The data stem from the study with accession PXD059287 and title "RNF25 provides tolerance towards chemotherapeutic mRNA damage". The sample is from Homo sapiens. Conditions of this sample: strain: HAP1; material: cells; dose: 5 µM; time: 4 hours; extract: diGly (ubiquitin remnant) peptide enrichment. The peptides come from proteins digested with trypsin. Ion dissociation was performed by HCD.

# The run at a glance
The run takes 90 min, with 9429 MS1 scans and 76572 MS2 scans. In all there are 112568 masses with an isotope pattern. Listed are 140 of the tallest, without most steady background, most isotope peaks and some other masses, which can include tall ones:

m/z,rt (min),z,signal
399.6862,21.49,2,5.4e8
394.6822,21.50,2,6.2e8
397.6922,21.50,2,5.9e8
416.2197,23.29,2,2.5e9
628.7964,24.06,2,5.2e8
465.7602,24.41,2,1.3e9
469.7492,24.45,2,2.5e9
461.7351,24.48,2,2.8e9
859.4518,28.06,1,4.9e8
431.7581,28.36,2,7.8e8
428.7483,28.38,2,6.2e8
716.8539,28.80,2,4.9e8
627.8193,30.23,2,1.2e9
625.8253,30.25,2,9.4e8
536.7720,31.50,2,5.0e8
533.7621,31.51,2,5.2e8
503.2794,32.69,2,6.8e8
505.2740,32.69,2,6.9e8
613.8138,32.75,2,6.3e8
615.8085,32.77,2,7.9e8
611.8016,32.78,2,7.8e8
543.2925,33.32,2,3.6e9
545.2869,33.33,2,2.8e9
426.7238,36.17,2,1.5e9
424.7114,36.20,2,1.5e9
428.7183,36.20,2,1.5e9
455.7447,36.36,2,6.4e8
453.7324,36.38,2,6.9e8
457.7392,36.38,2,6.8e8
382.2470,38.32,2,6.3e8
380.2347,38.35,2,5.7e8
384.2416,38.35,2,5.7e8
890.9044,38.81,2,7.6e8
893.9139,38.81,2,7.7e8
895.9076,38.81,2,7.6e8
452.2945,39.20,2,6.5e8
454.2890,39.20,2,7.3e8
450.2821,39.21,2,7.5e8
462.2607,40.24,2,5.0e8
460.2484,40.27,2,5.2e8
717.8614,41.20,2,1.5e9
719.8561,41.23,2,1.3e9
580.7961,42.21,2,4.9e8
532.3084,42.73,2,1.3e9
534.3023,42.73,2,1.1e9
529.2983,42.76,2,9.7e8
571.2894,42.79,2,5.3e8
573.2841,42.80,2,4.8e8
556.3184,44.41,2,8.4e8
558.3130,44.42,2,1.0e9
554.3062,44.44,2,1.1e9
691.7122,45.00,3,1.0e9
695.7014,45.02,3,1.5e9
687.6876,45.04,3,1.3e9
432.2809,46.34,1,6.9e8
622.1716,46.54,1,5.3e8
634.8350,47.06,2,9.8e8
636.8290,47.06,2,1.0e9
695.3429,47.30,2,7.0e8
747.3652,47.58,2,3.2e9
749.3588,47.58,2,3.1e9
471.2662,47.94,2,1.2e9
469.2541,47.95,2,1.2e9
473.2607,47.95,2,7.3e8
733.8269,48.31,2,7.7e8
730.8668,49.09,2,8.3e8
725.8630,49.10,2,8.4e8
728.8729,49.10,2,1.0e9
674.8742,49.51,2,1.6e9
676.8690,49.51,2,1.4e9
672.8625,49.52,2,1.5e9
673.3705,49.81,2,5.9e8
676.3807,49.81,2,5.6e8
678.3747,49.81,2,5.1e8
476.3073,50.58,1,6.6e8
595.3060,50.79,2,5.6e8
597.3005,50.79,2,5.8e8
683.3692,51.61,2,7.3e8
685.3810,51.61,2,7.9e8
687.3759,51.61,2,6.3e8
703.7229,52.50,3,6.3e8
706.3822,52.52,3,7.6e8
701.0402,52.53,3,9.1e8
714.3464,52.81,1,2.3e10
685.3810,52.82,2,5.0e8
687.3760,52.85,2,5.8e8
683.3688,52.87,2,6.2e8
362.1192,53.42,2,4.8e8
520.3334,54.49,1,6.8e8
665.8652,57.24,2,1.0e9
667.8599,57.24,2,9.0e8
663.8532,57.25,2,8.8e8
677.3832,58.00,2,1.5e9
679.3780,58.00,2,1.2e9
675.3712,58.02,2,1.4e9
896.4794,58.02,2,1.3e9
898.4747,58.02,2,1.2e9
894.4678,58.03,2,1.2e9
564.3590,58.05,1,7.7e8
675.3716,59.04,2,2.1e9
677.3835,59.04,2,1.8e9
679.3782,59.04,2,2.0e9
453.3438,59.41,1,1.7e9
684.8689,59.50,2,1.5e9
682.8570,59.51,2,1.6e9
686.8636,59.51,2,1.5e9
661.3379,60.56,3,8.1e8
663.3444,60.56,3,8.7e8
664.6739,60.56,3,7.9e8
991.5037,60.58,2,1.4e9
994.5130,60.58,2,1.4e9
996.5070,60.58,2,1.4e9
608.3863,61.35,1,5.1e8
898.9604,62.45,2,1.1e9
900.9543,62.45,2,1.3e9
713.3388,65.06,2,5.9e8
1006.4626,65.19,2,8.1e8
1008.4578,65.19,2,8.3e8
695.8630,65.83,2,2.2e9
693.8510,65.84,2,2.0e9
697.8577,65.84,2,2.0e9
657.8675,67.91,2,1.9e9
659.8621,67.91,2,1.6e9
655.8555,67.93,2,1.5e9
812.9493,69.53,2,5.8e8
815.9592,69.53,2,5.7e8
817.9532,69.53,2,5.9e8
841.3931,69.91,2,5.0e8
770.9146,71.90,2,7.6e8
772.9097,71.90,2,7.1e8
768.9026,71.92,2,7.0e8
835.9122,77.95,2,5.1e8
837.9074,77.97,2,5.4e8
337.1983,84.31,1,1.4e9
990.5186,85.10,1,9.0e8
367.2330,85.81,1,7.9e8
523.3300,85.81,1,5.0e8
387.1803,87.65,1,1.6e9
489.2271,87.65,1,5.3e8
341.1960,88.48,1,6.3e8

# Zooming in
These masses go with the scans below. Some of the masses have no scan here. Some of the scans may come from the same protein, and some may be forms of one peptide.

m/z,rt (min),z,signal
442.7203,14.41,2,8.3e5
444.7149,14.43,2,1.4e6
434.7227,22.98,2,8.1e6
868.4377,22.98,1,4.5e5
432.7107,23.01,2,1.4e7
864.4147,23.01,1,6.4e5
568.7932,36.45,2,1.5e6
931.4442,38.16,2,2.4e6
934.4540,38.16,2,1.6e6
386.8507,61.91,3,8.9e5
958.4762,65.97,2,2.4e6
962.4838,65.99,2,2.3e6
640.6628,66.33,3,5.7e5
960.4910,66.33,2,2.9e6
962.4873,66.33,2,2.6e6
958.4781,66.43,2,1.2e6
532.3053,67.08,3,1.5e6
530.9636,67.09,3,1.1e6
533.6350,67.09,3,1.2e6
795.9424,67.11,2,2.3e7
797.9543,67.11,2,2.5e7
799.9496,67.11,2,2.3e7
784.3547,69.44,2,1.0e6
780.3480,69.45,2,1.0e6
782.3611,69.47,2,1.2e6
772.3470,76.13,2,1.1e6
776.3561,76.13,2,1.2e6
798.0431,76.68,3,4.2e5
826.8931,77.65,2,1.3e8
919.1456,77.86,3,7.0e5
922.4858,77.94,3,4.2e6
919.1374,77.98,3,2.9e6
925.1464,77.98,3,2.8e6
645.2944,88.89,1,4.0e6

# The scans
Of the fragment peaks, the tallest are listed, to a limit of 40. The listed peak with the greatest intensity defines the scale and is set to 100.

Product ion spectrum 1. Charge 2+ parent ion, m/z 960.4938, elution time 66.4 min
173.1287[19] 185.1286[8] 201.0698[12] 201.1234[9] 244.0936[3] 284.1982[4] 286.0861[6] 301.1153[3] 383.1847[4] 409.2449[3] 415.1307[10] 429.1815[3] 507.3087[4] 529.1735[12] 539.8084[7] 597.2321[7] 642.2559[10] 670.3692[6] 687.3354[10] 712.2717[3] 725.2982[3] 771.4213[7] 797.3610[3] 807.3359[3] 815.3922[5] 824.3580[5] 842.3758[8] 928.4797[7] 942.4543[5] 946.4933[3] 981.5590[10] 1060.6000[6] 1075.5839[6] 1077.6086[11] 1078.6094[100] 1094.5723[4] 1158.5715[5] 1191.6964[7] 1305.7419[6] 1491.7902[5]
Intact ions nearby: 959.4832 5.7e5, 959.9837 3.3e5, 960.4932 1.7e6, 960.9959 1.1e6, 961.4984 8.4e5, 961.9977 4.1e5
Annotated peaks: 173.1287: a2 | 201.1234: b2 | 244.0936: internal-EN | 286.0861: internal-C[+125.0477]G | 301.1153: internal-GEN | 409.2449: internal-PPLT | 415.1307: internal-C[+125.0477]GE | 429.1815: b3 | 507.3087: y4 | 529.1735: internal-C[+125.0477]GEN | 539.8084: y9²⁺ | 597.2321: b5-H2O | 670.3692: y5 | 687.3354: internal-PPLTYD | 771.4213: y6 | 824.3580: b7-H2O | 842.3758: b7 | 981.5590: y8 | 1060.6000: y9-H2O | 1078.6094: y9 | 1191.6964: y10 | 1305.7419: y11 | 1491.7902: y13
Putative peptide: TVC[+125.0477]GENLPPLTYDQLK[+4.0251] (90%)
Source protein: Lanosterol 14-alpha demethylase (CYP51A1, Q16850)

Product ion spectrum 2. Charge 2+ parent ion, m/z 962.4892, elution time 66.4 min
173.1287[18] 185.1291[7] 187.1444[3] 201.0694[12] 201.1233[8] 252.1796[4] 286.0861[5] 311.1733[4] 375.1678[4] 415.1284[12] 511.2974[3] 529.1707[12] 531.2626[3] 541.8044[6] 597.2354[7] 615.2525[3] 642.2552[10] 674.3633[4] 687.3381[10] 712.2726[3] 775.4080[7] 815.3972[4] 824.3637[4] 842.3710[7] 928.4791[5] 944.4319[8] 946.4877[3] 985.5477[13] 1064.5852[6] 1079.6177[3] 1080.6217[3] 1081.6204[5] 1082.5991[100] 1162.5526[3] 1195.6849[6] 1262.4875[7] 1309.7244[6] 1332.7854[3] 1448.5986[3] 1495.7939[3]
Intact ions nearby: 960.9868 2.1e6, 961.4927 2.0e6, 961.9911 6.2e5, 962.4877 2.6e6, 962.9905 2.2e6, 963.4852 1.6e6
Compared with scan 1, this peptide measures about 3.99 Da heavier. Recurring here: that scan's b2 and b7. Moved by the same mass: that scan's y4 to 511.2974, y5 to 674.3633, y6 to 775.4080, y8 to 985.5477, y9 to 1082.5991.
Annotated peaks: 173.1287: a2 | 201.1233: b2 | 286.0861: internal-C[+125.0477]G | 415.1284: internal-C[+125.0477]GE | 511.2974: y4 | 529.1707: internal-C[+125.0477]GEN | 541.8044: y9²⁺ | 597.2354: b5-H2O | 615.2525: b5 | 674.3633: y5 | 687.3381: internal-PPLTYD | 775.4080: y6 | 824.3637: b7-H2O | 842.3710: b7 | 985.5477: y8 | 1064.5852: y9-H2O | 1082.5991: y9 | 1195.6849: y10 | 1309.7244: y11 | 1495.7939: y13
Putative peptide: TVC[+125.0477]GENLPPLTYDQLK[+8.0142] (90%)
Source protein: Lanosterol 14-alpha demethylase (CYP51A1, Q16850)

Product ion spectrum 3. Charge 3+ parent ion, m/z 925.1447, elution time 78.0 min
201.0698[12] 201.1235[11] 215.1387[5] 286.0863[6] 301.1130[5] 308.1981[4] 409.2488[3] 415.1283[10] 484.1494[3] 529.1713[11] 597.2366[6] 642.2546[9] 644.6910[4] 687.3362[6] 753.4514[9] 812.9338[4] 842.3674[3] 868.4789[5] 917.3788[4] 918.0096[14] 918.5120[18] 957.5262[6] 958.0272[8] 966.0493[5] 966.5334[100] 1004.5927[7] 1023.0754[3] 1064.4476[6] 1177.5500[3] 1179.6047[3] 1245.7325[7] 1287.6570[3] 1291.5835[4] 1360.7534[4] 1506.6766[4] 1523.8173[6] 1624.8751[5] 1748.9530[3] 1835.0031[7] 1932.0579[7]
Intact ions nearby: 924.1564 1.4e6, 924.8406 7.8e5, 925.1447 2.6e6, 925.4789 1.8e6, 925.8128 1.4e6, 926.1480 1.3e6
Relative to scan 2, the neutral mass is about 849.45 Da heavier. Recurring here: scan 2's b2 and b7. Shifted by that mass: that scan's y4 to 1360.7534 (y11 here), y5 to 1523.8173 (y12 here), y6 to 1624.8751 (y13 here), y8 to 1835.0031 (y15 here), y9 to 1932.0579 (y16 here).
Annotated peaks: 201.1235: b2 | 215.1387: internal-LT | 286.0863: internal-C[+125.0477]G | 301.1130: internal-GEN | 308.1981: internal-LPP | 409.2488: internal-PPLT | 415.1283: internal-C[+125.0477]GE | 529.1713: internal-C[+125.0477]GEN | 597.2366: b5-H2O | 687.3362: internal-PPLTYD | 753.4514: y6 | 812.9338: y13²⁺ | 842.3674: b7 | 868.4789: y7 | 918.0096: y15²⁺ | 918.5120: y15²⁺ M+1 | 957.5262: y16-H2O²⁺ | 958.0272: y16-NH3²⁺ | 966.5334: y16²⁺ | 1004.5927: y8 | 1023.0754: y17²⁺ | 1245.7325: y10 | 1360.7534: y11 | 1523.8173: y12 | 1624.8751: y13 | 1835.0031: y15 | 1932.0579: y16
Putative peptide: TVC[+125.0477]GENLPPLTYDQLK[+8.0142]DLNLLDR[+10.0083] (90%)
Source protein: Lanosterol 14-alpha demethylase (CYP51A1, Q16850)

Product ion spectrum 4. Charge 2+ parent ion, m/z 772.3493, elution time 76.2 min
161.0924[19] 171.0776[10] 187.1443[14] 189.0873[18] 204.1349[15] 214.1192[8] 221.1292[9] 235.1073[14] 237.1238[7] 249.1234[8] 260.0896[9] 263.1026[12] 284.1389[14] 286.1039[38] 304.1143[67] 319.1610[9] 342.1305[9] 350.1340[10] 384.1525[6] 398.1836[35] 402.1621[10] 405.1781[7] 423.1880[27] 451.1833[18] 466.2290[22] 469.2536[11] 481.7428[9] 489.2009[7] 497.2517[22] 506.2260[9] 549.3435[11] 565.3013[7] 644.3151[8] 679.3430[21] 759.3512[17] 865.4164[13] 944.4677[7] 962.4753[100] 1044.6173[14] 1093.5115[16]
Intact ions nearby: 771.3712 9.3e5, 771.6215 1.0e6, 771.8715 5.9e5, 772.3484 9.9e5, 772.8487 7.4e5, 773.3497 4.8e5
Annotated peaks: 161.0924: a2 | 171.0776: b2-H2O | 189.0873: b2 | 204.1349: y2 | 214.1192: internal-NV | 235.1073: internal-DF-CO | 263.1026: internal-DF | 284.1389: internal-PW | 286.1039: b3-H2O | 304.1143: b3 | 319.1610: y3 | 350.1340: internal-SDF | 398.1836: internal-PWN | 423.1880: a4 | 451.1833: b4 | 466.2290: y4 | 481.7428: y8²⁺ | 497.2517: internal-PWNV | 565.3013: y5 | 679.3430: y6 | 759.3512: internal-PWNVFD | 865.4164: y7 | 944.4677: y8-H2O | 962.4753: y8 | 1093.5115: y9
Putative peptide: TSDFMPWNVFDGK (99%)
Source protein: Constitutive coactivator of peroxisome proliferator-activated receptor gamma (FAM120B, Q96EK7)

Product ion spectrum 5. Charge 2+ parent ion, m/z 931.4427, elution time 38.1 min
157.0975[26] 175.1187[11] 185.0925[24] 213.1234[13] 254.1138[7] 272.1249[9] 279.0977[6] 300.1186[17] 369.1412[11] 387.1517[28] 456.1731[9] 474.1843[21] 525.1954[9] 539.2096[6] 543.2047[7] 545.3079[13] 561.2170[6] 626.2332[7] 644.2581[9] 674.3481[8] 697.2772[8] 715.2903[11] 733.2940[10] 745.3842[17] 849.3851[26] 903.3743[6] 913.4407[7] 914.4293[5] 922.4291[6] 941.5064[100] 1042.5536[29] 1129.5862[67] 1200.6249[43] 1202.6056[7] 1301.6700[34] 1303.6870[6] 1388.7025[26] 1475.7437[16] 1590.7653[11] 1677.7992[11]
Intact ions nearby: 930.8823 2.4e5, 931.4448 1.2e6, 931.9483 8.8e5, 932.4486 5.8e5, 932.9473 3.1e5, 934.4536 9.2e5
Annotated peaks: 157.0975: a2 | 175.1187: y1 | 185.0925: b2 | 254.1138: b3-H2O | 272.1249: b3 | 300.1186: internal-PSD | 369.1412: b4-H2O | 387.1517: b4 | 456.1731: b5-H2O | 474.1843: b5 | 543.2047: b6-H2O | 545.3079: y4 | 561.2170: b6 | 644.2581: b7-H2O | 674.3481: y5 | 715.2903: b8-H2O | 745.3842: y6 | 903.3743: b10-H2O | 941.5064: y8 | 1042.5536: y9 | 1129.5862: y10 | 1200.6249: y11 | 1301.6700: y12 | 1388.7025: y13 | 1475.7437: y14 | 1590.7653: y15 | 1677.7992: y16
Putative peptide: SPSDSSTASTPVAEQIER (99%)
Source protein: Drebrin (DBN1, Q16643)

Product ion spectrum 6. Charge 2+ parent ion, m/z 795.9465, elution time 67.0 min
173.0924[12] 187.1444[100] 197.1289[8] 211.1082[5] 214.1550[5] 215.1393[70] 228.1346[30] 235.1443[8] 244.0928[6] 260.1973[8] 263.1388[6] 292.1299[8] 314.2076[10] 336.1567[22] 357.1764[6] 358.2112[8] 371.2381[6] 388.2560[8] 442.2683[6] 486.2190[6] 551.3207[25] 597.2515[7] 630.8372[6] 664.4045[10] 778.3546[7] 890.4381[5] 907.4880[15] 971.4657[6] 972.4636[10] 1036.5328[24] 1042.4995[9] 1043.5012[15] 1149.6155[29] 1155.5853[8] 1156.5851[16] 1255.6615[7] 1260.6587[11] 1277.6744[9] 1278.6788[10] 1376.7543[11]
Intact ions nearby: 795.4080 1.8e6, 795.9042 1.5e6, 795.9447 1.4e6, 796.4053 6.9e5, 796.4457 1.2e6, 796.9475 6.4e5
Annotated peaks: 187.1444: a2 | 197.1289: b2-H2O | 215.1393: b2 | 228.1346: internal-VQ | 244.0928: internal-EN | 260.1973: y2 | 292.1299: internal-YQ | 314.2076: b3 | 357.1764: internal-LEN | 388.2560: y3 | 442.2683: b4 | 486.2190: internal-LENE | 551.3207: y4 | 664.4045: y5 | 907.4880: y7 | 1036.5328: y8 | 1149.6155: y9 | 1260.6587: y10-NH3 | 1277.6744: y10 | 1278.6788: y10 M+1 | 1376.7543: y11
Putative peptide: TIVQLENEIYQIK (99%)
Source protein: Pre-mRNA-splicing factor SPF27 (BCAS2, O75934)

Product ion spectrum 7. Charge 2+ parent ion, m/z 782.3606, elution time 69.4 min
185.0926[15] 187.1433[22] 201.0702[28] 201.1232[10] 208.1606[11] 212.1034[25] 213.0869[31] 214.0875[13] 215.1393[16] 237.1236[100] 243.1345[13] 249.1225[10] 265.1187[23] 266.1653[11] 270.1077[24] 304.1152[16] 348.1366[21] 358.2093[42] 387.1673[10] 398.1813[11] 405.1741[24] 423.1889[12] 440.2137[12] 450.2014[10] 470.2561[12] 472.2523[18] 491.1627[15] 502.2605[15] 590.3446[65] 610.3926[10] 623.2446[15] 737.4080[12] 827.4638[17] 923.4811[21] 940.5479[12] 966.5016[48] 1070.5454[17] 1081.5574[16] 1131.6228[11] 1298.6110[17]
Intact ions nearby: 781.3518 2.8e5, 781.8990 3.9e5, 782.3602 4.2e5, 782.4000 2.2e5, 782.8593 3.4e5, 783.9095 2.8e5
Annotated peaks: 208.1606: y2 | 304.1152: b3 | 470.2561: y4 | 966.5016: y8
Putative peptide: TSDFM(+15.99)PWNVFDGK(+4.03) (55%); alternatively something unlisted (45%)
Source protein: Constitutive coactivator of peroxisome proliferator-activated receptor gamma (FAM120B, Q96EK7), if the peptide is right

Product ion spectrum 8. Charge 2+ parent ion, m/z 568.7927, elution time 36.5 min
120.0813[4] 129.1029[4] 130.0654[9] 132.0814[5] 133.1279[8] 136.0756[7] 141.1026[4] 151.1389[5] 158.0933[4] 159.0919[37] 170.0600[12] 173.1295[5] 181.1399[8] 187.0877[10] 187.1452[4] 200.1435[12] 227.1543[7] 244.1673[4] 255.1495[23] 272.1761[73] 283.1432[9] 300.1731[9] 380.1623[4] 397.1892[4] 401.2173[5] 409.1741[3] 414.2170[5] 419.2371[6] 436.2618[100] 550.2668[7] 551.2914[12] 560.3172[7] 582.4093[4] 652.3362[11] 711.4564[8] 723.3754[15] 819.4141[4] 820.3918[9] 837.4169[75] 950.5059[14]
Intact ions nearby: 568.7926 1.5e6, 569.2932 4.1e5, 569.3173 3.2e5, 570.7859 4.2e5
Annotated peaks: 129.1029: y1-H2O | 136.0756: imm. Y | 159.0919: imm. W | 272.1761: a2 | 300.1731: b2 | 397.1892: b3-NH3 | 414.2170: b3 | 560.3172: y4 | 723.3754: y5 | 820.3918: y6-NH3 | 837.4169: y6 | 950.5059: y7
Putative peptide: WLNYLNWK (90%)
Source protein: Cyclin-D-binding Myb-like transcription factor 1 (DMTF1, Q9Y222)

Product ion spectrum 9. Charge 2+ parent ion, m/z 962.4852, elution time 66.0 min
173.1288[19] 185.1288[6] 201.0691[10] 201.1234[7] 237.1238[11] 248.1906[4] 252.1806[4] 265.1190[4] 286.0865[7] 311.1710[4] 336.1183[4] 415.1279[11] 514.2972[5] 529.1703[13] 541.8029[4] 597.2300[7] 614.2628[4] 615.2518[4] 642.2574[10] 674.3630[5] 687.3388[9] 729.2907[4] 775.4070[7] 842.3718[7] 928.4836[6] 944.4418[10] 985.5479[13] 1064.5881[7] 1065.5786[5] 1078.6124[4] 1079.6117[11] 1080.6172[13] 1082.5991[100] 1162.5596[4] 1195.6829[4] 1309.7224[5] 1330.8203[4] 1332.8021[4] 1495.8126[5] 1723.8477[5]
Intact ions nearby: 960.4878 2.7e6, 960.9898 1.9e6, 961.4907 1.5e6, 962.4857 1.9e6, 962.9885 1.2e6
Same precursor as scan 2 and at about the same time. Shared peaks include scan 2's b7, y5, y6, y8, y9, y9²⁺, y10 and y11.
Annotated peaks: 173.1288: a2 | 201.1234: b2 | 237.1238: internal-TY-CO | 265.1190: internal-TY | 286.0865: internal-C[+125.0477]G | 415.1279: internal-C[+125.0477]GE | 529.1703: internal-C[+125.0477]GEN | 541.8029: y9²⁺ | 597.2300: b5-H2O | 615.2518: b5 | 674.3630: y5 | 687.3388: internal-PPLTYD | 729.2907: b6 | 775.4070: y6 | 842.3718: b7 | 985.5479: y8 | 1064.5881: y9-H2O | 1065.5786: y9-NH3 | 1082.5991: y9 | 1195.6829: y10 | 1309.7224: y11 | 1723.8477: y14
Putative peptide: TVC[+125.0477]GENLPPLTYDQLK[+8.0142] (90%)
Source protein: Lanosterol 14-alpha demethylase (CYP51A1, Q16850)

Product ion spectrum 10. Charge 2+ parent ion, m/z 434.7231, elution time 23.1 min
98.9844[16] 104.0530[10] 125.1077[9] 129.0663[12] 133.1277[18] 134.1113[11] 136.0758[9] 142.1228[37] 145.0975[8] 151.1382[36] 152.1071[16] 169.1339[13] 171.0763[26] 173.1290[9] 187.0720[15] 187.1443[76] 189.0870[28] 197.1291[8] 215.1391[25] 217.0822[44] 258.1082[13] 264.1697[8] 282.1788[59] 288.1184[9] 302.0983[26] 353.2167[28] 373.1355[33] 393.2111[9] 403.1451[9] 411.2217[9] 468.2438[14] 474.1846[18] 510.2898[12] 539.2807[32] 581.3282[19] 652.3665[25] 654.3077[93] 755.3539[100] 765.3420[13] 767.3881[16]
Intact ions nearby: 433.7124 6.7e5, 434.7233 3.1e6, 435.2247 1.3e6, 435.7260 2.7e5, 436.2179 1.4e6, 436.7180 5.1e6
Annotated peaks: 104.0530: imm. M | 133.1277: y1-H2O | 134.1113: y1-NH3 | 151.1382: y1 | 189.0870: a2 | 217.0822: b2 | 258.1082: internal-DAA | 264.1697: y2-H2O | 282.1788: y2 | 288.1184: b3 | 393.2111: y3-H2O | 411.2217: y3 | 510.2898: y4 | 581.3282: y5 | 652.3665: y6 | 767.3881: y7
Putative peptide: TDAAVEMK(+4.03) (99%)
Source protein: Drebrin (DBN1, Q16643)

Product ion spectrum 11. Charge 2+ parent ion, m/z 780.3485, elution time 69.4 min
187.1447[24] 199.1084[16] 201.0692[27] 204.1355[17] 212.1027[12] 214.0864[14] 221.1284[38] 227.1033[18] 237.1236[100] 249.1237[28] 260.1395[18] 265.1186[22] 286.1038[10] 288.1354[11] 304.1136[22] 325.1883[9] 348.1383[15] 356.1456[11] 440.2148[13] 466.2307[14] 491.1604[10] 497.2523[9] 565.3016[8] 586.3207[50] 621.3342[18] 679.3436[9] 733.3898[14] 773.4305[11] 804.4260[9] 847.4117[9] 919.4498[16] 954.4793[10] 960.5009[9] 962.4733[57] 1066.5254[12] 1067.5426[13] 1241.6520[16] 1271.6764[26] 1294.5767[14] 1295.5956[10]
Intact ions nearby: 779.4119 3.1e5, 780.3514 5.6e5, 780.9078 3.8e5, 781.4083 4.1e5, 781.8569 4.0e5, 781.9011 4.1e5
Against scan 4, the neutral mass is about 16.00 Da heavier. Shared peaks include scan 4's b3, y2, y4, y5, y6 and y8.
Annotated peaks: 204.1355: y2 | 286.1038: b3-H2O | 304.1136: b3 | 466.2307: y4 | 565.3016: y5 | 679.3436: y6 | 847.4117: y7-H2O | 962.4733: y8
Putative peptide: TSDFM(+15.99)PWNVFDGK (99%)
Source protein: Constitutive coactivator of peroxisome proliferator-activated receptor gamma (FAM120B, Q96EK7)

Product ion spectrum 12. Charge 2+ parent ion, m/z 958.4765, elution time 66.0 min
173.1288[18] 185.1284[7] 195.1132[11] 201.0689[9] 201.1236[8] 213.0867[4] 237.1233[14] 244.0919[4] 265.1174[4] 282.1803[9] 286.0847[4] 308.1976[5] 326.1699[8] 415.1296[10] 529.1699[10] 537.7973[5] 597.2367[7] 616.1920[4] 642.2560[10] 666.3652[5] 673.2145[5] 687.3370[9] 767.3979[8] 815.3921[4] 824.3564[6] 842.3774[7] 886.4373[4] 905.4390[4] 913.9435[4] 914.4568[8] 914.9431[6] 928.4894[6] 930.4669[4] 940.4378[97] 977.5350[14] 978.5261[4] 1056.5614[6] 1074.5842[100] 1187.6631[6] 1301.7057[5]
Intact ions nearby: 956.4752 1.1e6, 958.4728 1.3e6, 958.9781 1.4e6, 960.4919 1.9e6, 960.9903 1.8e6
Against scan 1, this peptide measures about 4.03 Da lighter. Recurring here: scan 1's b2 and b7. Shifted by that mass, divided by the ion's charge: scan 1's y6 to 767.3979, y8 to 977.5350, y9 to 1074.5842, y9²⁺ to 537.7973, y10 to 1187.6631.
Annotated peaks: 173.1288: a2 | 195.1132: internal-PP | 201.1236: b2 | 237.1233: internal-TY-CO | 244.0919: internal-EN | 265.1174: internal-TY | 286.0847: internal-C[+125.0477]G | 308.1976: internal-LPP | 415.1296: internal-C[+125.0477]GE | 529.1699: internal-C[+125.0477]GEN | 537.7973: y9²⁺ | 597.2367: b5-H2O | 687.3370: internal-PPLTYD | 767.3979: y6 | 824.3564: b7-H2O | 842.3774: b7 | 977.5350: y8 | 1056.5614: y9-H2O | 1074.5842: y9 | 1187.6631: y10 | 1301.7057: y11
Putative peptide: TVC[+125.0477]GENLPPLTYDQLK (90%)
Source protein: Lanosterol 14-alpha demethylase (CYP51A1, Q16850)

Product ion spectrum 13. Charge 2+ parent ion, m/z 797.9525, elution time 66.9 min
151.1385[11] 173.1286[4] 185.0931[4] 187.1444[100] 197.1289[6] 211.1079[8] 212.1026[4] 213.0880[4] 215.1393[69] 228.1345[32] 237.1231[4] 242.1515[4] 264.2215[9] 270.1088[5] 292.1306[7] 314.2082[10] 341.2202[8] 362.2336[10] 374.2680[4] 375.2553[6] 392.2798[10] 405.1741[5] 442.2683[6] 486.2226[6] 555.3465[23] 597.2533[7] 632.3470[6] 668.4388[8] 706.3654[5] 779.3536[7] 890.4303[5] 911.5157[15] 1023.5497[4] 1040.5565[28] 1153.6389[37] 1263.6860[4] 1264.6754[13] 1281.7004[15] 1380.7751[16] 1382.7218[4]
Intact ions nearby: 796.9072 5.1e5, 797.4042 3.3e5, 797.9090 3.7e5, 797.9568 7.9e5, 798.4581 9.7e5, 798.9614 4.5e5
Compared with scan 6, this peptide measures about 4.01 Da heavier. Recurring here: that scan's b2, b3 and b4. Moved by the same mass: that scan's y7 to 911.5157, y9 to 1153.6389, y10 to 1281.7004, y11 to 1380.7751.
Annotated peaks: 151.1385: y1 | 187.1444: a2 | 197.1289: b2-H2O | 215.1393: b2 | 228.1345: internal-VQ | 242.1515: internal-QL | 264.2215: y2 | 292.1306: internal-YQ | 314.2082: b3 | 341.2202: internal-IVQ | 374.2680: y3-H2O | 375.2553: y3-NH3 | 392.2798: y3 | 442.2683: b4 | 486.2226: internal-LENE | 555.3465: b5 | 632.3470: y10-H2O²⁺ | 668.4388: y5 | 911.5157: y7 | 1023.5497: b9-NH3 | 1040.5565: b9 | 1153.6389: y9 | 1263.6860: y10-H2O | 1264.6754: y10-NH3 | 1281.7004: y10 | 1380.7751: y11
Putative peptide: TIVQLENEIYQIK(+4.03) (99%)
Source protein: Pre-mRNA-splicing factor SPF27 (BCAS2, O75934)

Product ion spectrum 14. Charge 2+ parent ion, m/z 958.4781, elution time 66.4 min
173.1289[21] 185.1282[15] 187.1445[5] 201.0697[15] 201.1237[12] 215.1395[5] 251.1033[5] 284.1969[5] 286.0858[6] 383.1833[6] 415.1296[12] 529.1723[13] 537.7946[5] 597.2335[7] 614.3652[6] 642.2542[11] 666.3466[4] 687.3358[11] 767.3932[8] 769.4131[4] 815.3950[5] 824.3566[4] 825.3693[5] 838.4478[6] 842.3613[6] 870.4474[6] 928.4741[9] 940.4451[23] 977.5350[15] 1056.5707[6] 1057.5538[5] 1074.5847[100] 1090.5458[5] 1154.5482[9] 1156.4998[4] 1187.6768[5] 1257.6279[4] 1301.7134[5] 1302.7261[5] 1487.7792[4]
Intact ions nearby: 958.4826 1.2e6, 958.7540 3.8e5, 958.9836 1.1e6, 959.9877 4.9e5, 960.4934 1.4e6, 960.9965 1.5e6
Same precursor as scan 12 and at about the same time. The peaks in common include that scan's b2, y6, y8, y9, y9²⁺, y10 and y11.
Annotated peaks: 173.1289: a2 | 187.1445: internal-LT-CO | 201.1237: b2 | 215.1395: internal-LT | 286.0858: internal-C[+125.0477]G | 415.1296: internal-C[+125.0477]GE | 529.1723: internal-C[+125.0477]GEN | 537.7946: y9²⁺ | 597.2335: b5-H2O | 666.3466: y5 | 687.3358: internal-PPLTYD | 767.3932: y6 | 824.3566: b7-H2O | 977.5350: y8 | 1056.5707: y9-H2O | 1057.5538: y9-NH3 | 1074.5847: y9 | 1187.6768: y10 | 1301.7134: y11 | 1302.7261: y11 M+1 | 1487.7792: y13
Putative peptide: TVC[+125.0477]GENLPPLTYDQLK (90%)
Source protein: Lanosterol 14-alpha demethylase (CYP51A1, Q16850)

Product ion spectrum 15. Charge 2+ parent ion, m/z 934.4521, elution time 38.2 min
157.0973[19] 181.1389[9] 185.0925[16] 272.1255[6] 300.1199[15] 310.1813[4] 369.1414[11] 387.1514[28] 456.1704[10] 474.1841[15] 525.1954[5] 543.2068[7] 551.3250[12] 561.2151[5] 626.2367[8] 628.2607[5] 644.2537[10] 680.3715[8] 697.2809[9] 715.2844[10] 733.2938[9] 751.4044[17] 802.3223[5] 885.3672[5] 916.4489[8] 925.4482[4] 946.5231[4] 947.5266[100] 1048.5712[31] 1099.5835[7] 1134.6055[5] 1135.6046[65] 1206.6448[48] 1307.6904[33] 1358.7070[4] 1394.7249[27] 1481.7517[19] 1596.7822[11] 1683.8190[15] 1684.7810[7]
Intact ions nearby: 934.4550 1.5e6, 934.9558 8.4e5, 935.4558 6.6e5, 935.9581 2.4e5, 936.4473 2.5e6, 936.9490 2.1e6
Against scan 5, the neutral mass is about 6.02 Da heavier. Recurring here: that scan's b2, b3, b4, b5 and b6. Shifted by that mass: that scan's y1 to 181.1389, y4 to 551.3250, y5 to 680.3715, y6 to 751.4044, y8 to 947.5266.
Annotated peaks: 157.0973: a2 | 181.1389: y1 | 185.0925: b2 | 272.1255: b3 | 300.1199: internal-PSD | 310.1813: y2 | 369.1414: b4-H2O | 387.1514: b4 | 456.1704: b5-H2O | 474.1841: b5 | 543.2068: b6-H2O | 551.3250: y4 | 561.2151: b6 | 644.2537: b7-H2O | 680.3715: y5 | 715.2844: b8-H2O | 733.2938: b8 | 751.4044: y6 | 802.3223: b9-H2O | 925.4482: parent-H2O²⁺ | 947.5266: y8 | 1048.5712: y9 | 1135.6046: y10 | 1206.6448: y11 | 1307.6904: y12 | 1394.7249: y13 | 1481.7517: y14 | 1596.7822: y15 | 1683.8190: y16
Putative peptide: SPSDSSTASTPVAEQIER(+6.02) (99%)
Source protein: Drebrin (DBN1, Q16643)

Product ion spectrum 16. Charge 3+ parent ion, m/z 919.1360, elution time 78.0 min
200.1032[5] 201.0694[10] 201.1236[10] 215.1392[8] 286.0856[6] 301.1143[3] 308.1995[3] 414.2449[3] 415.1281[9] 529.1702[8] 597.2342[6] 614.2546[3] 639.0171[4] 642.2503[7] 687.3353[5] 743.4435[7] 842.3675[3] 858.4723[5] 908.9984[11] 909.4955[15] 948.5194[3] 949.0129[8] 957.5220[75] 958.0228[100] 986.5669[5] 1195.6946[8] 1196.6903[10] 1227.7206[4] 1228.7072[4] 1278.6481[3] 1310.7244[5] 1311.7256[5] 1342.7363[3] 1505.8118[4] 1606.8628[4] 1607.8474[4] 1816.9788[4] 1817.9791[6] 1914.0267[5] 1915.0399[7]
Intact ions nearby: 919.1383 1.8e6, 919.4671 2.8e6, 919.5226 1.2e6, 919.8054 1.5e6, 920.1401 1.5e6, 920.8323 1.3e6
Relative to scan 14, the neutral mass is about 839.44 Da heavier. Shared peaks include that scan's b2. Shifted by that mass, divided by the ion's charge: that scan's y5 to 1505.8118 (y12 here), y6 to 1606.8628 (y13 here), y8 to 1816.9788 (y15 here), y9 to 1914.0267 (y16 here), y9²⁺ to 957.5220 (y16²⁺ here).
Annotated peaks: 201.1236: b2 | 301.1143: internal-GEN | 308.1995: internal-LPP | 415.1281: internal-C[+125.0477]GE | 529.1702: internal-C[+125.0477]GEN | 597.2342: b5-H2O | 687.3353: internal-PPLTYD | 743.4435: y6 | 842.3675: b7 | 858.4723: y7 | 908.9984: y15²⁺ | 909.4955: y15²⁺ M+1 | 948.5194: y16-H2O²⁺ | 949.0129: y16-NH3²⁺ | 957.5220: y16²⁺ | 958.0228: y16²⁺ M+1 | 986.5669: y8 | 1227.7206: y10 | 1342.7363: y11 | 1505.8118: y12 | 1606.8628: y13 | 1816.9788: y15 | 1817.9791: y15 M+1 | 1914.0267: y16 | 1915.0399: y16 M+1
Putative peptide: TVC[+125.0477]GENLPPLTYDQLKDLNLLDR (90%)
Source protein: Lanosterol 14-alpha demethylase (CYP51A1, Q16850)

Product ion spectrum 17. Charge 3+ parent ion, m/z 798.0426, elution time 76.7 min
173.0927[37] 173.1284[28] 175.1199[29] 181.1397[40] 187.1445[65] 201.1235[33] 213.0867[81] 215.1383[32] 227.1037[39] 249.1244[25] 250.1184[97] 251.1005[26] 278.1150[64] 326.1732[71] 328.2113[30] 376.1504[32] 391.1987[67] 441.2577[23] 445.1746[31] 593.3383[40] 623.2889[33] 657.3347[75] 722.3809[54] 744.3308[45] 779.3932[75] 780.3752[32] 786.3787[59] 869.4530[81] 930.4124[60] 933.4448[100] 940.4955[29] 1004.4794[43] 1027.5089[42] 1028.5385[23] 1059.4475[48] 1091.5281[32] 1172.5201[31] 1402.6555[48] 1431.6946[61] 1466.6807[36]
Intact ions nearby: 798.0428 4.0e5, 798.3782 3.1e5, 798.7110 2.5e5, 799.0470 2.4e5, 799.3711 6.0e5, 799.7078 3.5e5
Annotated peaks: 181.1397: y1 | 250.1184: a2 | 278.1150: b2 | 376.1504: internal-PDY | 391.1987: b3 | 441.2577: y3 | 593.3383: y5-CH4SO | 623.2889: b5-H2O | 657.3347: y5 | 722.3809: y6-CH4SO | 786.3787: y6 | 869.4530: y7-CH4SO | 933.4448: y7 | 1004.4794: y8 | 1091.5281: y9 | 1402.6555: y12-CH4SO | 1466.6807: y12
Putative peptide: NYLSYLTAPDYSAFETDIM(+15.99)R(+6.02) (99%)
Source protein: Pre-mRNA-splicing factor SPF27 (BCAS2, O75934)

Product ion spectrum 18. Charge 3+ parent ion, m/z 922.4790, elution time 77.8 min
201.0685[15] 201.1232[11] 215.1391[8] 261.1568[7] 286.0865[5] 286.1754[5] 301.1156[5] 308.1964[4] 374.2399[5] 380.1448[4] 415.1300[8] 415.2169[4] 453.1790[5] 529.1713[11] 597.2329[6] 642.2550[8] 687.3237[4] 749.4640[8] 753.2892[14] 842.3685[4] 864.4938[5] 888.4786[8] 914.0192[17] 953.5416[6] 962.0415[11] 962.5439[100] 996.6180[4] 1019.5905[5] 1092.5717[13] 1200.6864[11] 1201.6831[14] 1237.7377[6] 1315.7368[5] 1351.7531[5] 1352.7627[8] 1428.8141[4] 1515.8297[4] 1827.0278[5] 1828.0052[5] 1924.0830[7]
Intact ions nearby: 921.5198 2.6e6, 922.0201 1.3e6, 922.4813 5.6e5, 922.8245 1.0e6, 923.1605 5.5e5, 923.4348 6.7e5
Compared with scan 16, this peptide measures about 10.03 Da heavier. Recurring here: that scan's b2 and b7. Shifted by that mass: that scan's y8 to 996.6180, y10 to 1237.7377, y11 to 1352.7627, y12 to 1515.8297, y15 to 1827.0278.
Annotated peaks: 201.1232: b2 | 215.1391: internal-LT | 286.0865: internal-C[+125.0477]G | 301.1156: internal-GEN | 308.1964: internal-LPP | 380.1448: internal-TYD | 415.1300: internal-C[+125.0477]GE | 529.1713: internal-C[+125.0477]GEN | 597.2329: b5-H2O | 749.4640: y6 | 842.3685: b7 | 864.4938: y7 | 914.0192: y15²⁺ | 953.5416: y16-H2O²⁺ | 962.5439: y16²⁺ | 996.6180: y8 | 1237.7377: y10 | 1352.7627: y11 | 1515.8297: y12 | 1827.0278: y15 | 1924.0830: y16
Putative peptide: TVC[+125.0477]GENLPPLTYDQLK[+4.0251]DLNLLDR[+6.0201] (90%)
Source protein: Lanosterol 14-alpha demethylase (CYP51A1, Q16850)

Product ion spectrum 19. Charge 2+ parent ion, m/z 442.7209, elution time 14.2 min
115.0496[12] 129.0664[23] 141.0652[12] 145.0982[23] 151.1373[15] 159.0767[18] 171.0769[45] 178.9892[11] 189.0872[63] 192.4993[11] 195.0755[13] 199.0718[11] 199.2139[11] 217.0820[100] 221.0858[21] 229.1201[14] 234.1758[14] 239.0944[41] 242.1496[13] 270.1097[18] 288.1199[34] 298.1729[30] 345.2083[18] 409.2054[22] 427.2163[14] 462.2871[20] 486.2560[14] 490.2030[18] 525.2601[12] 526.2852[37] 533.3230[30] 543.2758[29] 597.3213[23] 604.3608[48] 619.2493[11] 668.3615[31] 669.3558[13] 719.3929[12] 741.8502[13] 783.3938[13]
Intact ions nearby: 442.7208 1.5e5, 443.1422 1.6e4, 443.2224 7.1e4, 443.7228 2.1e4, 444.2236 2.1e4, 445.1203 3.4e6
Compared with scan 10, the neutral mass is about 16.00 Da heavier. The peaks in common include scan 10's b2, b3 and y1. Shifted by that mass: that scan's y2 to 298.1729, y3 to 427.2163, y4 to 526.2852, y5 to 597.3213, y6 to 668.3615.
Annotated peaks: 151.1373: y1 | 189.0872: a2 | 199.0718: b2-H2O | 217.0820: b2 | 229.1201: internal-VE | 234.1758: y2-CH4SO | 242.1496: internal-AAV | 270.1097: b3-H2O | 288.1199: b3 | 298.1729: y2 | 409.2054: y3-H2O | 427.2163: y3 | 462.2871: y4-CH4SO | 526.2852: y4 | 533.3230: y5-CH4SO | 597.3213: y5 | 604.3608: y6-CH4SO | 668.3615: y6 | 719.3929: y7-CH4SO | 783.3938: y7
Putative peptide: TDAAVEM(+15.99)K(+4.03) (99%)
Source protein: Drebrin (DBN1, Q16643)

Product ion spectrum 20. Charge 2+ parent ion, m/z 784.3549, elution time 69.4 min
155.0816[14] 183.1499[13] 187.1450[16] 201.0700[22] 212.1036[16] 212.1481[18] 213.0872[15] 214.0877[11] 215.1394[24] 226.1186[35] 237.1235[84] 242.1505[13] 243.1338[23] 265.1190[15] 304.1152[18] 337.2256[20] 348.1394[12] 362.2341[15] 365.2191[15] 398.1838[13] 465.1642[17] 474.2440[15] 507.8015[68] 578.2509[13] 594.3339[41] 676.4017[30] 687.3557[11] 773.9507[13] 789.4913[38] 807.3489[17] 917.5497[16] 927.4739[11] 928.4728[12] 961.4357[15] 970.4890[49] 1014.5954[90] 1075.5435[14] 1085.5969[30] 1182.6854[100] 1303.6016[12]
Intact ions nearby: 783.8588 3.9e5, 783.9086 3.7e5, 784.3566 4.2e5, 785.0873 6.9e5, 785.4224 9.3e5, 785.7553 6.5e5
Against scan 11, this peptide measures about 8.01 Da heavier. Recurring here: that scan's b3. Shifted by that mass: scan 11's y2 to 212.1481, y4 to 474.2440, y6 to 687.3557, y8 to 970.4890.
Annotated peaks: 212.1481: y2 | 304.1152: b3 | 474.2440: y4 | 687.3557: y6 | 970.4890: y8
Putative peptide: TSDFM(+15.99)PWNVFDGK(+8.01) (80%); alternatively something unlisted (20%)
Source protein: Constitutive coactivator of peroxisome proliferator-activated receptor gamma (FAM120B, Q96EK7), if the peptide is right

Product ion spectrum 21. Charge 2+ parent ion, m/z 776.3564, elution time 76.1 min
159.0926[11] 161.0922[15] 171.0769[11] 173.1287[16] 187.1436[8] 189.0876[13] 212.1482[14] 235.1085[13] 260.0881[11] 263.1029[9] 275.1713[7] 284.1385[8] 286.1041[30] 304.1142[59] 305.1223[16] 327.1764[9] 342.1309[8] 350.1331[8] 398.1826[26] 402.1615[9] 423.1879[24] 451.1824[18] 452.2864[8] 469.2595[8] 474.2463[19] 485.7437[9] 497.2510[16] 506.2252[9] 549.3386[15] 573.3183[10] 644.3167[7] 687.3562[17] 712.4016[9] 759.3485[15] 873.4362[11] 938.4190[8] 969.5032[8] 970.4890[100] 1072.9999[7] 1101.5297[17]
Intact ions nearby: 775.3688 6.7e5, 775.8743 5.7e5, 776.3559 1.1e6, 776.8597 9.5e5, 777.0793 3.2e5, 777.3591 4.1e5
Against scan 4, the neutral mass is about 8.01 Da heavier. Shared peaks include that scan's b2, b3 and b4. Shifted by that mass: scan 4's y2 to 212.1482, y3 to 327.1764, y4 to 474.2463, y5 to 573.3183, y6 to 687.3562.
Annotated peaks: 159.0926: imm. W | 161.0922: a2 | 171.0769: b2-H2O | 189.0876: b2 | 212.1482: y2 | 235.1085: internal-DF-CO | 263.1029: internal-DF | 284.1385: internal-PW | 286.1041: b3-H2O | 304.1142: b3 | 327.1764: y3 | 350.1331: internal-SDF | 398.1826: internal-PWN | 423.1879: a4 | 451.1824: b4 | 474.2463: y4 | 485.7437: y8²⁺ | 497.2510: internal-PWNV | 573.3183: y5 | 644.3167: internal-PWNVF | 687.3562: y6 | 759.3485: internal-PWNVFD | 873.4362: y7 | 970.4890: y8 | 1101.5297: y9
Putative peptide: TSDFMPWNVFDGK(+8.01) (99%)
Source protein: Constitutive coactivator of peroxisome proliferator-activated receptor gamma (FAM120B, Q96EK7)

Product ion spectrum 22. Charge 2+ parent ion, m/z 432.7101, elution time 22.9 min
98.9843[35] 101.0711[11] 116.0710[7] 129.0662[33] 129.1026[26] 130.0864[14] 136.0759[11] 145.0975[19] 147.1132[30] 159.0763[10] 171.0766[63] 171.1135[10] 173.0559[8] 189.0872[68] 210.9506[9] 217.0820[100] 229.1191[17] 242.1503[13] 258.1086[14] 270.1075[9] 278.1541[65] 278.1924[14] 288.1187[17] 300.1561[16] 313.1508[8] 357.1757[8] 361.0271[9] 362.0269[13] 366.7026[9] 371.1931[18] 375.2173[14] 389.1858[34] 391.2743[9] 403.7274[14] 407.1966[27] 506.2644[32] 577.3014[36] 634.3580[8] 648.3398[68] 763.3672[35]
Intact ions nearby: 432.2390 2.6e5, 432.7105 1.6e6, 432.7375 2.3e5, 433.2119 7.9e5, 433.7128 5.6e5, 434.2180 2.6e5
Relative to scan 10, this peptide measures about 4.03 Da lighter. Recurring here: scan 10's b2 and b3. Moved by the same mass: that scan's y1 to 147.1132, y2 to 278.1541, y3 to 407.1966, y4 to 506.2644, y5 to 577.3014.
Annotated peaks: 129.1026: y1-H2O | 130.0864: y1-NH3 | 147.1132: y1 | 171.1135: internal-AV | 189.0872: a2 | 217.0820: b2 | 229.1191: internal-VE | 242.1503: internal-AAV | 258.1086: internal-DAA | 270.1075: b3-H2O | 278.1541: y2 | 288.1187: b3 | 300.1561: internal-AVE | 357.1757: internal-DAAV | 371.1931: internal-AAVE | 389.1858: y3-H2O | 407.1966: y3 | 506.2644: y4 | 577.3014: y5 | 648.3398: y6 | 763.3672: y7
Putative peptide: TDAAVEMK (99%)
Source protein: Drebrin (DBN1, Q16643)

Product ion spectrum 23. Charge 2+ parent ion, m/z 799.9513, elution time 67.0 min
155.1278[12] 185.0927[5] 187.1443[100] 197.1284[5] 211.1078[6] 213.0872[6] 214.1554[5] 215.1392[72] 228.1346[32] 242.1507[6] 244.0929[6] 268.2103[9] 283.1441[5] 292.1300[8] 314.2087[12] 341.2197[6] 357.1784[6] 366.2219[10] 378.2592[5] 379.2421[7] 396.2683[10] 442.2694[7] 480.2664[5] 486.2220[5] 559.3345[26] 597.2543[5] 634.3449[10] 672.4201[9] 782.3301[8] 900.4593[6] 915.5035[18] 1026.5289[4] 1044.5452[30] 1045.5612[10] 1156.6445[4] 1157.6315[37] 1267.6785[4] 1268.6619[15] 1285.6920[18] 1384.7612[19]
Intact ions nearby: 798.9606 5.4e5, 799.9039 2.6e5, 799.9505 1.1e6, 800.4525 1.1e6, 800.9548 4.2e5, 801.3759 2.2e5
Against scan 6, this peptide measures about 8.01 Da heavier. The peaks in common include scan 6's b2, b3 and b4. Moved by the same mass: scan 6's y2 to 268.2103, y3 to 396.2683, y4 to 559.3345, y5 to 672.4201, y7 to 915.5035.
Annotated peaks: 155.1278: y1 | 187.1443: a2 | 197.1284: b2-H2O | 214.1554: internal-QL-CO | 215.1392: b2 | 228.1346: internal-VQ | 242.1507: internal-QL | 244.0929: internal-EN | 268.2103: y2 | 292.1300: internal-YQ | 314.2087: b3 | 341.2197: internal-IVQ | 357.1784: internal-LEN | 378.2592: y3-H2O | 379.2421: y3-NH3 | 396.2683: y3 | 442.2694: b4 | 486.2220: internal-LENE | 559.3345: y4 | 634.3449: y10-H2O²⁺ | 672.4201: y5 | 915.5035: y7 | 1026.5289: y8-H2O | 1044.5452: y8 | 1157.6315: y9 | 1267.6785: y10-H2O | 1268.6619: y10-NH3 | 1285.6920: y10 | 1384.7612: y11
Putative peptide: TIVQLENEIYQIK(+8.01) (99%)
Source protein: Pre-mRNA-splicing factor SPF27 (BCAS2, O75934)

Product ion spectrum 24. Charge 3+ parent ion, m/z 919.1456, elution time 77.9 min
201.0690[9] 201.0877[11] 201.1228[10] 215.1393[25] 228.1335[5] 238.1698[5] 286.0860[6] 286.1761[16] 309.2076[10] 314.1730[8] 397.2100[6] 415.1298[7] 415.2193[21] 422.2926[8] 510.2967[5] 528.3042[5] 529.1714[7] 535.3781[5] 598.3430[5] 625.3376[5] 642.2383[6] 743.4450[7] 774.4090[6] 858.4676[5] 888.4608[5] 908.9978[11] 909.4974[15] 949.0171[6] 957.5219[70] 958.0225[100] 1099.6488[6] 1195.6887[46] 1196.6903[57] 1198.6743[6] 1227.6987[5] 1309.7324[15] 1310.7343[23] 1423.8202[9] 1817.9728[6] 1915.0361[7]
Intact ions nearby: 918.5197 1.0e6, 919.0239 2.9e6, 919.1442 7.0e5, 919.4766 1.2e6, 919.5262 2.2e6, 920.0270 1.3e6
The same precursor as scan 16 and at about the same time. Shared peaks include that scan's b2, y6, y7, y10, y15²⁺ and y16²⁺.
Annotated peaks: 201.1228: b2 | 415.1298: internal-C[+125.0477]GE | 529.1714: internal-C[+125.0477]GEN | 743.4450: y6 | 858.4676: y7 | 908.9978: y15²⁺ | 909.4974: y15²⁺ M+1 | 949.0171: y16-NH3²⁺ | 957.5219: y16²⁺ | 958.0225: y16²⁺ M+1 | 1099.6488: y9 | 1227.6987: y10
Putative peptide: TVC[+125.0477]GENLPPLTYDQLKDLNLLDR (90%)
Source protein: Lanosterol 14-alpha demethylase (CYP51A1, Q16850)

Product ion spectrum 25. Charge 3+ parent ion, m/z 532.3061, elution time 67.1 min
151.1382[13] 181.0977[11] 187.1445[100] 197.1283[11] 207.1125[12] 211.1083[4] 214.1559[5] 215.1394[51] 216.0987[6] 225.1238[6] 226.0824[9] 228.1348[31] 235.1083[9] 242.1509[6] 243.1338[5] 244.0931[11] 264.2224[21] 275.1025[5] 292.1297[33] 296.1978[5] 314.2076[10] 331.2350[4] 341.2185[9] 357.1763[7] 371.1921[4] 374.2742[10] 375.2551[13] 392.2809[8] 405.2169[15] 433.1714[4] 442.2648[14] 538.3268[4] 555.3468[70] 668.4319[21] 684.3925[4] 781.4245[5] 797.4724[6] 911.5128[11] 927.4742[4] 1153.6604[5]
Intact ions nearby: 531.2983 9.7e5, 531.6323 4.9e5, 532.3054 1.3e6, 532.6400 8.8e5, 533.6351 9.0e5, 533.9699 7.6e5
Same neutral mass as scan 13, at another charge and at about the same time. Recurring here: scan 13's b3, b4, b5, y1, y2, y3, y5 and y7.
Annotated peaks: 151.1382: y1 | 187.1445: a2 | 197.1283: b2-H2O | 214.1559: internal-QL-CO | 215.1394: b2 | 216.0987: internal-EN-CO | 225.1238: internal-LE-H2O | 226.0824: internal-EN-H2O | 228.1348: internal-VQ | 242.1509: internal-QL | 243.1338: internal-LE | 244.0931: internal-EN | 264.2224: y2 | 292.1297: internal-YQ | 296.1978: b3-H2O | 314.2076: b3 | 341.2185: internal-IVQ | 357.1763: internal-LEN | 371.1921: internal-QLE | 375.2551: y3-NH3 | 392.2809: y3 | 405.2169: internal-IYQ | 442.2648: b4 | 538.3268: b5-NH3 | 555.3468: b5 | 668.4319: y5 | 684.3925: b6 | 797.4724: y6 | 911.5128: y7 | 927.4742: b8
Putative peptide: TIVQLENEIYQIK(+4.03) (99%)
Source protein: Pre-mRNA-splicing factor SPF27 (BCAS2, O75934)

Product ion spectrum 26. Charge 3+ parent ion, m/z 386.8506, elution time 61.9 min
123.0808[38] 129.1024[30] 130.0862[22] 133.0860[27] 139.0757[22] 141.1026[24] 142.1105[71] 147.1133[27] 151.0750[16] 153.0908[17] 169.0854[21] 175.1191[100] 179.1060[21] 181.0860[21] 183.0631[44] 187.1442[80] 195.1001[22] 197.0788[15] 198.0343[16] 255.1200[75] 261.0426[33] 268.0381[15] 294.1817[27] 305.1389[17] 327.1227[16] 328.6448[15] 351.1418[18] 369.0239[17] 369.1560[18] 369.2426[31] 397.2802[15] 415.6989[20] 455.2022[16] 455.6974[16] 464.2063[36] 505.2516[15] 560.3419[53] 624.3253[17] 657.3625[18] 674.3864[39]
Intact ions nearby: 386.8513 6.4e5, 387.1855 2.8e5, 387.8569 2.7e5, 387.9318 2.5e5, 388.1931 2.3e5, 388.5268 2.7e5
Annotated peaks: none made
Putative peptide: no peptide assigned

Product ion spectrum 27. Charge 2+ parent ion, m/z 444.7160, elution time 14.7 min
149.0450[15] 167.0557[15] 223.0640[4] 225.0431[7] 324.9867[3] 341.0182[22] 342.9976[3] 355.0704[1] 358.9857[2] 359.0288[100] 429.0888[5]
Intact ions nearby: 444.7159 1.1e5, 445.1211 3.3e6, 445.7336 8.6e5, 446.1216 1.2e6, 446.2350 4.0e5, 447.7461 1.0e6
Annotated peaks: none made
Putative peptide: TDAAVEM(+15.99)K(+8.01) (30%); alternatively something unlisted (70%)
Source protein: Drebrin (DBN1, Q16643), if the peptide is right

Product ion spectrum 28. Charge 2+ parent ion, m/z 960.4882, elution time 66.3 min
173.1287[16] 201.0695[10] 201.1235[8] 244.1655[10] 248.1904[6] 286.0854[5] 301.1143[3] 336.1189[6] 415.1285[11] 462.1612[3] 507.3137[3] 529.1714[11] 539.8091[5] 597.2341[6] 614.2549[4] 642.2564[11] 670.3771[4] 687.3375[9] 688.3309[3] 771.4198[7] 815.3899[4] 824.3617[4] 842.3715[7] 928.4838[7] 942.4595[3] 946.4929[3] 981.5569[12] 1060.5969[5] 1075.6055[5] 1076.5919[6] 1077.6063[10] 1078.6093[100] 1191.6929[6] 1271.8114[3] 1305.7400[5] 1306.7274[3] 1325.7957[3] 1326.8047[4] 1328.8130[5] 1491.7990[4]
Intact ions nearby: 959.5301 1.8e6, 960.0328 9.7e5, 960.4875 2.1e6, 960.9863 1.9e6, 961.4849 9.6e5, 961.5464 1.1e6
The same precursor as scan 1 and at about the same time. Recurring here: scan 1's y5, y6, y8, y9, y9²⁺, y10, y11 and y13.
Annotated peaks: 173.1287: a2 | 201.1235: b2 | 286.0854: internal-C[+125.0477]G | 301.1143: internal-GEN | 415.1285: internal-C[+125.0477]GE | 507.3137: y4 | 529.1714: internal-C[+125.0477]GEN | 539.8091: y9²⁺ | 597.2341: b5-H2O | 670.3771: y5 | 687.3375: internal-PPLTYD | 771.4198: y6 | 824.3617: b7-H2O | 842.3715: b7 | 981.5569: y8 | 1060.5969: y9-H2O | 1078.6093: y9 | 1191.6929: y10 | 1305.7400: y11 | 1491.7990: y13
Putative peptide: TVC[+125.0477]GENLPPLTYDQLK[+4.0251] (90%)
Source protein: Lanosterol 14-alpha demethylase (CYP51A1, Q16850)

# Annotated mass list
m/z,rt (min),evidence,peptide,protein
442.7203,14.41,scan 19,TDAAVEM(+15.99)K(+4.03),DBN1
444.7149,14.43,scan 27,TDAAVEM(+15.99)K(+8.01) (only a guess),"DBN1, if the peptide is right"
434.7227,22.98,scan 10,TDAAVEMK(+4.03),DBN1
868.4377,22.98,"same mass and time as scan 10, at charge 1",TDAAVEMK(+4.03),DBN1
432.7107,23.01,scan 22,TDAAVEMK,DBN1
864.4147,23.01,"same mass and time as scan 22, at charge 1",TDAAVEMK,DBN1
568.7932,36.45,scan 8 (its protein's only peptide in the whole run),WLNYLNWK,DMTF1 (rests on one peptide)
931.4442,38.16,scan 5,SPSDSSTASTPVAEQIER,DBN1
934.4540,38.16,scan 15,SPSDSSTASTPVAEQIER(+6.02),DBN1
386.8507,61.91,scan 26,unknown,-
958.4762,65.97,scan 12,TVC[+125.0477]GENLPPLTYDQLK,CYP51A1
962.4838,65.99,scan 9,TVC[+125.0477]GENLPPLTYDQLK[+8.0142],CYP51A1
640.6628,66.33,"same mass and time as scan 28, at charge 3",TVC[+125.0477]GENLPPLTYDQLK[+4.0251],CYP51A1
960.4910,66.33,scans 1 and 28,TVC[+125.0477]GENLPPLTYDQLK[+4.0251],CYP51A1
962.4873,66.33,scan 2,TVC[+125.0477]GENLPPLTYDQLK[+8.0142],CYP51A1
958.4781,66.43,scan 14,TVC[+125.0477]GENLPPLTYDQLK,CYP51A1
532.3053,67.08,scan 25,TIVQLENEIYQIK(+4.03),BCAS2
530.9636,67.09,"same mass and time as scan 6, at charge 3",TIVQLENEIYQIK,BCAS2
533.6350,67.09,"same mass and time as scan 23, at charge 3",TIVQLENEIYQIK(+8.01),BCAS2
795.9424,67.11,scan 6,TIVQLENEIYQIK,BCAS2
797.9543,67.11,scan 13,TIVQLENEIYQIK(+4.03),BCAS2
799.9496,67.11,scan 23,TIVQLENEIYQIK(+8.01),BCAS2
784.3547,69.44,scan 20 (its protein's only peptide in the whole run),TSDFM(+15.99)PWNVFDGK(+8.01) (uncertain),"FAM120B, if the peptide is right (rests on one peptide)"
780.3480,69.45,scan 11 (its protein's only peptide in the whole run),TSDFM(+15.99)PWNVFDGK,FAM120B (rests on one peptide)
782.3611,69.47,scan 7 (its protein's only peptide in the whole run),TSDFM(+15.99)PWNVFDGK(+4.03) (uncertain),"FAM120B, if the peptide is right (rests on one peptide)"
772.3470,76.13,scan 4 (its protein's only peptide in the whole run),TSDFMPWNVFDGK,FAM120B (rests on one peptide)
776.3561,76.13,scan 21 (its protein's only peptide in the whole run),TSDFMPWNVFDGK(+8.01),FAM120B (rests on one peptide)
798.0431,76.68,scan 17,NYLSYLTAPDYSAFETDIM(+15.99)R(+6.02),BCAS2
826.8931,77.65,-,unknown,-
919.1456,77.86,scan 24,TVC[+125.0477]GENLPPLTYDQLKDLNLLDR,CYP51A1
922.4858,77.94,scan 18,TVC[+125.0477]GENLPPLTYDQLK[+4.0251]DLNLLDR[+6.0201],CYP51A1
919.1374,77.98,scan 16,TVC[+125.0477]GENLPPLTYDQLKDLNLLDR,CYP51A1
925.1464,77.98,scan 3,TVC[+125.0477]GENLPPLTYDQLK[+8.0142]DLNLLDR[+10.0083],CYP51A1
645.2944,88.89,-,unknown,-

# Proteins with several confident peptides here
- Scans 1, 2, 3, 9, 12, 14, 16, 18, 24 and 28: 2 peptides of Lanosterol 14-alpha demethylase (CYP51A1, Q16850). These scans cover residues 349-371 of its 509 residues.
- Scans 5, 10, 15, 19 and 22: 2 peptides of Drebrin (DBN1, Q16643). These scans cover residues 166-173 and 337-354 of its 649 residues. Scan 27 may belong here too.
- Scans 6, 13, 17, 23 and 25: 2 peptides of Pre-mRNA-splicing factor SPF27 (BCAS2, O75934). These scans cover residues 48-67 and 198-210 of its 225 residues.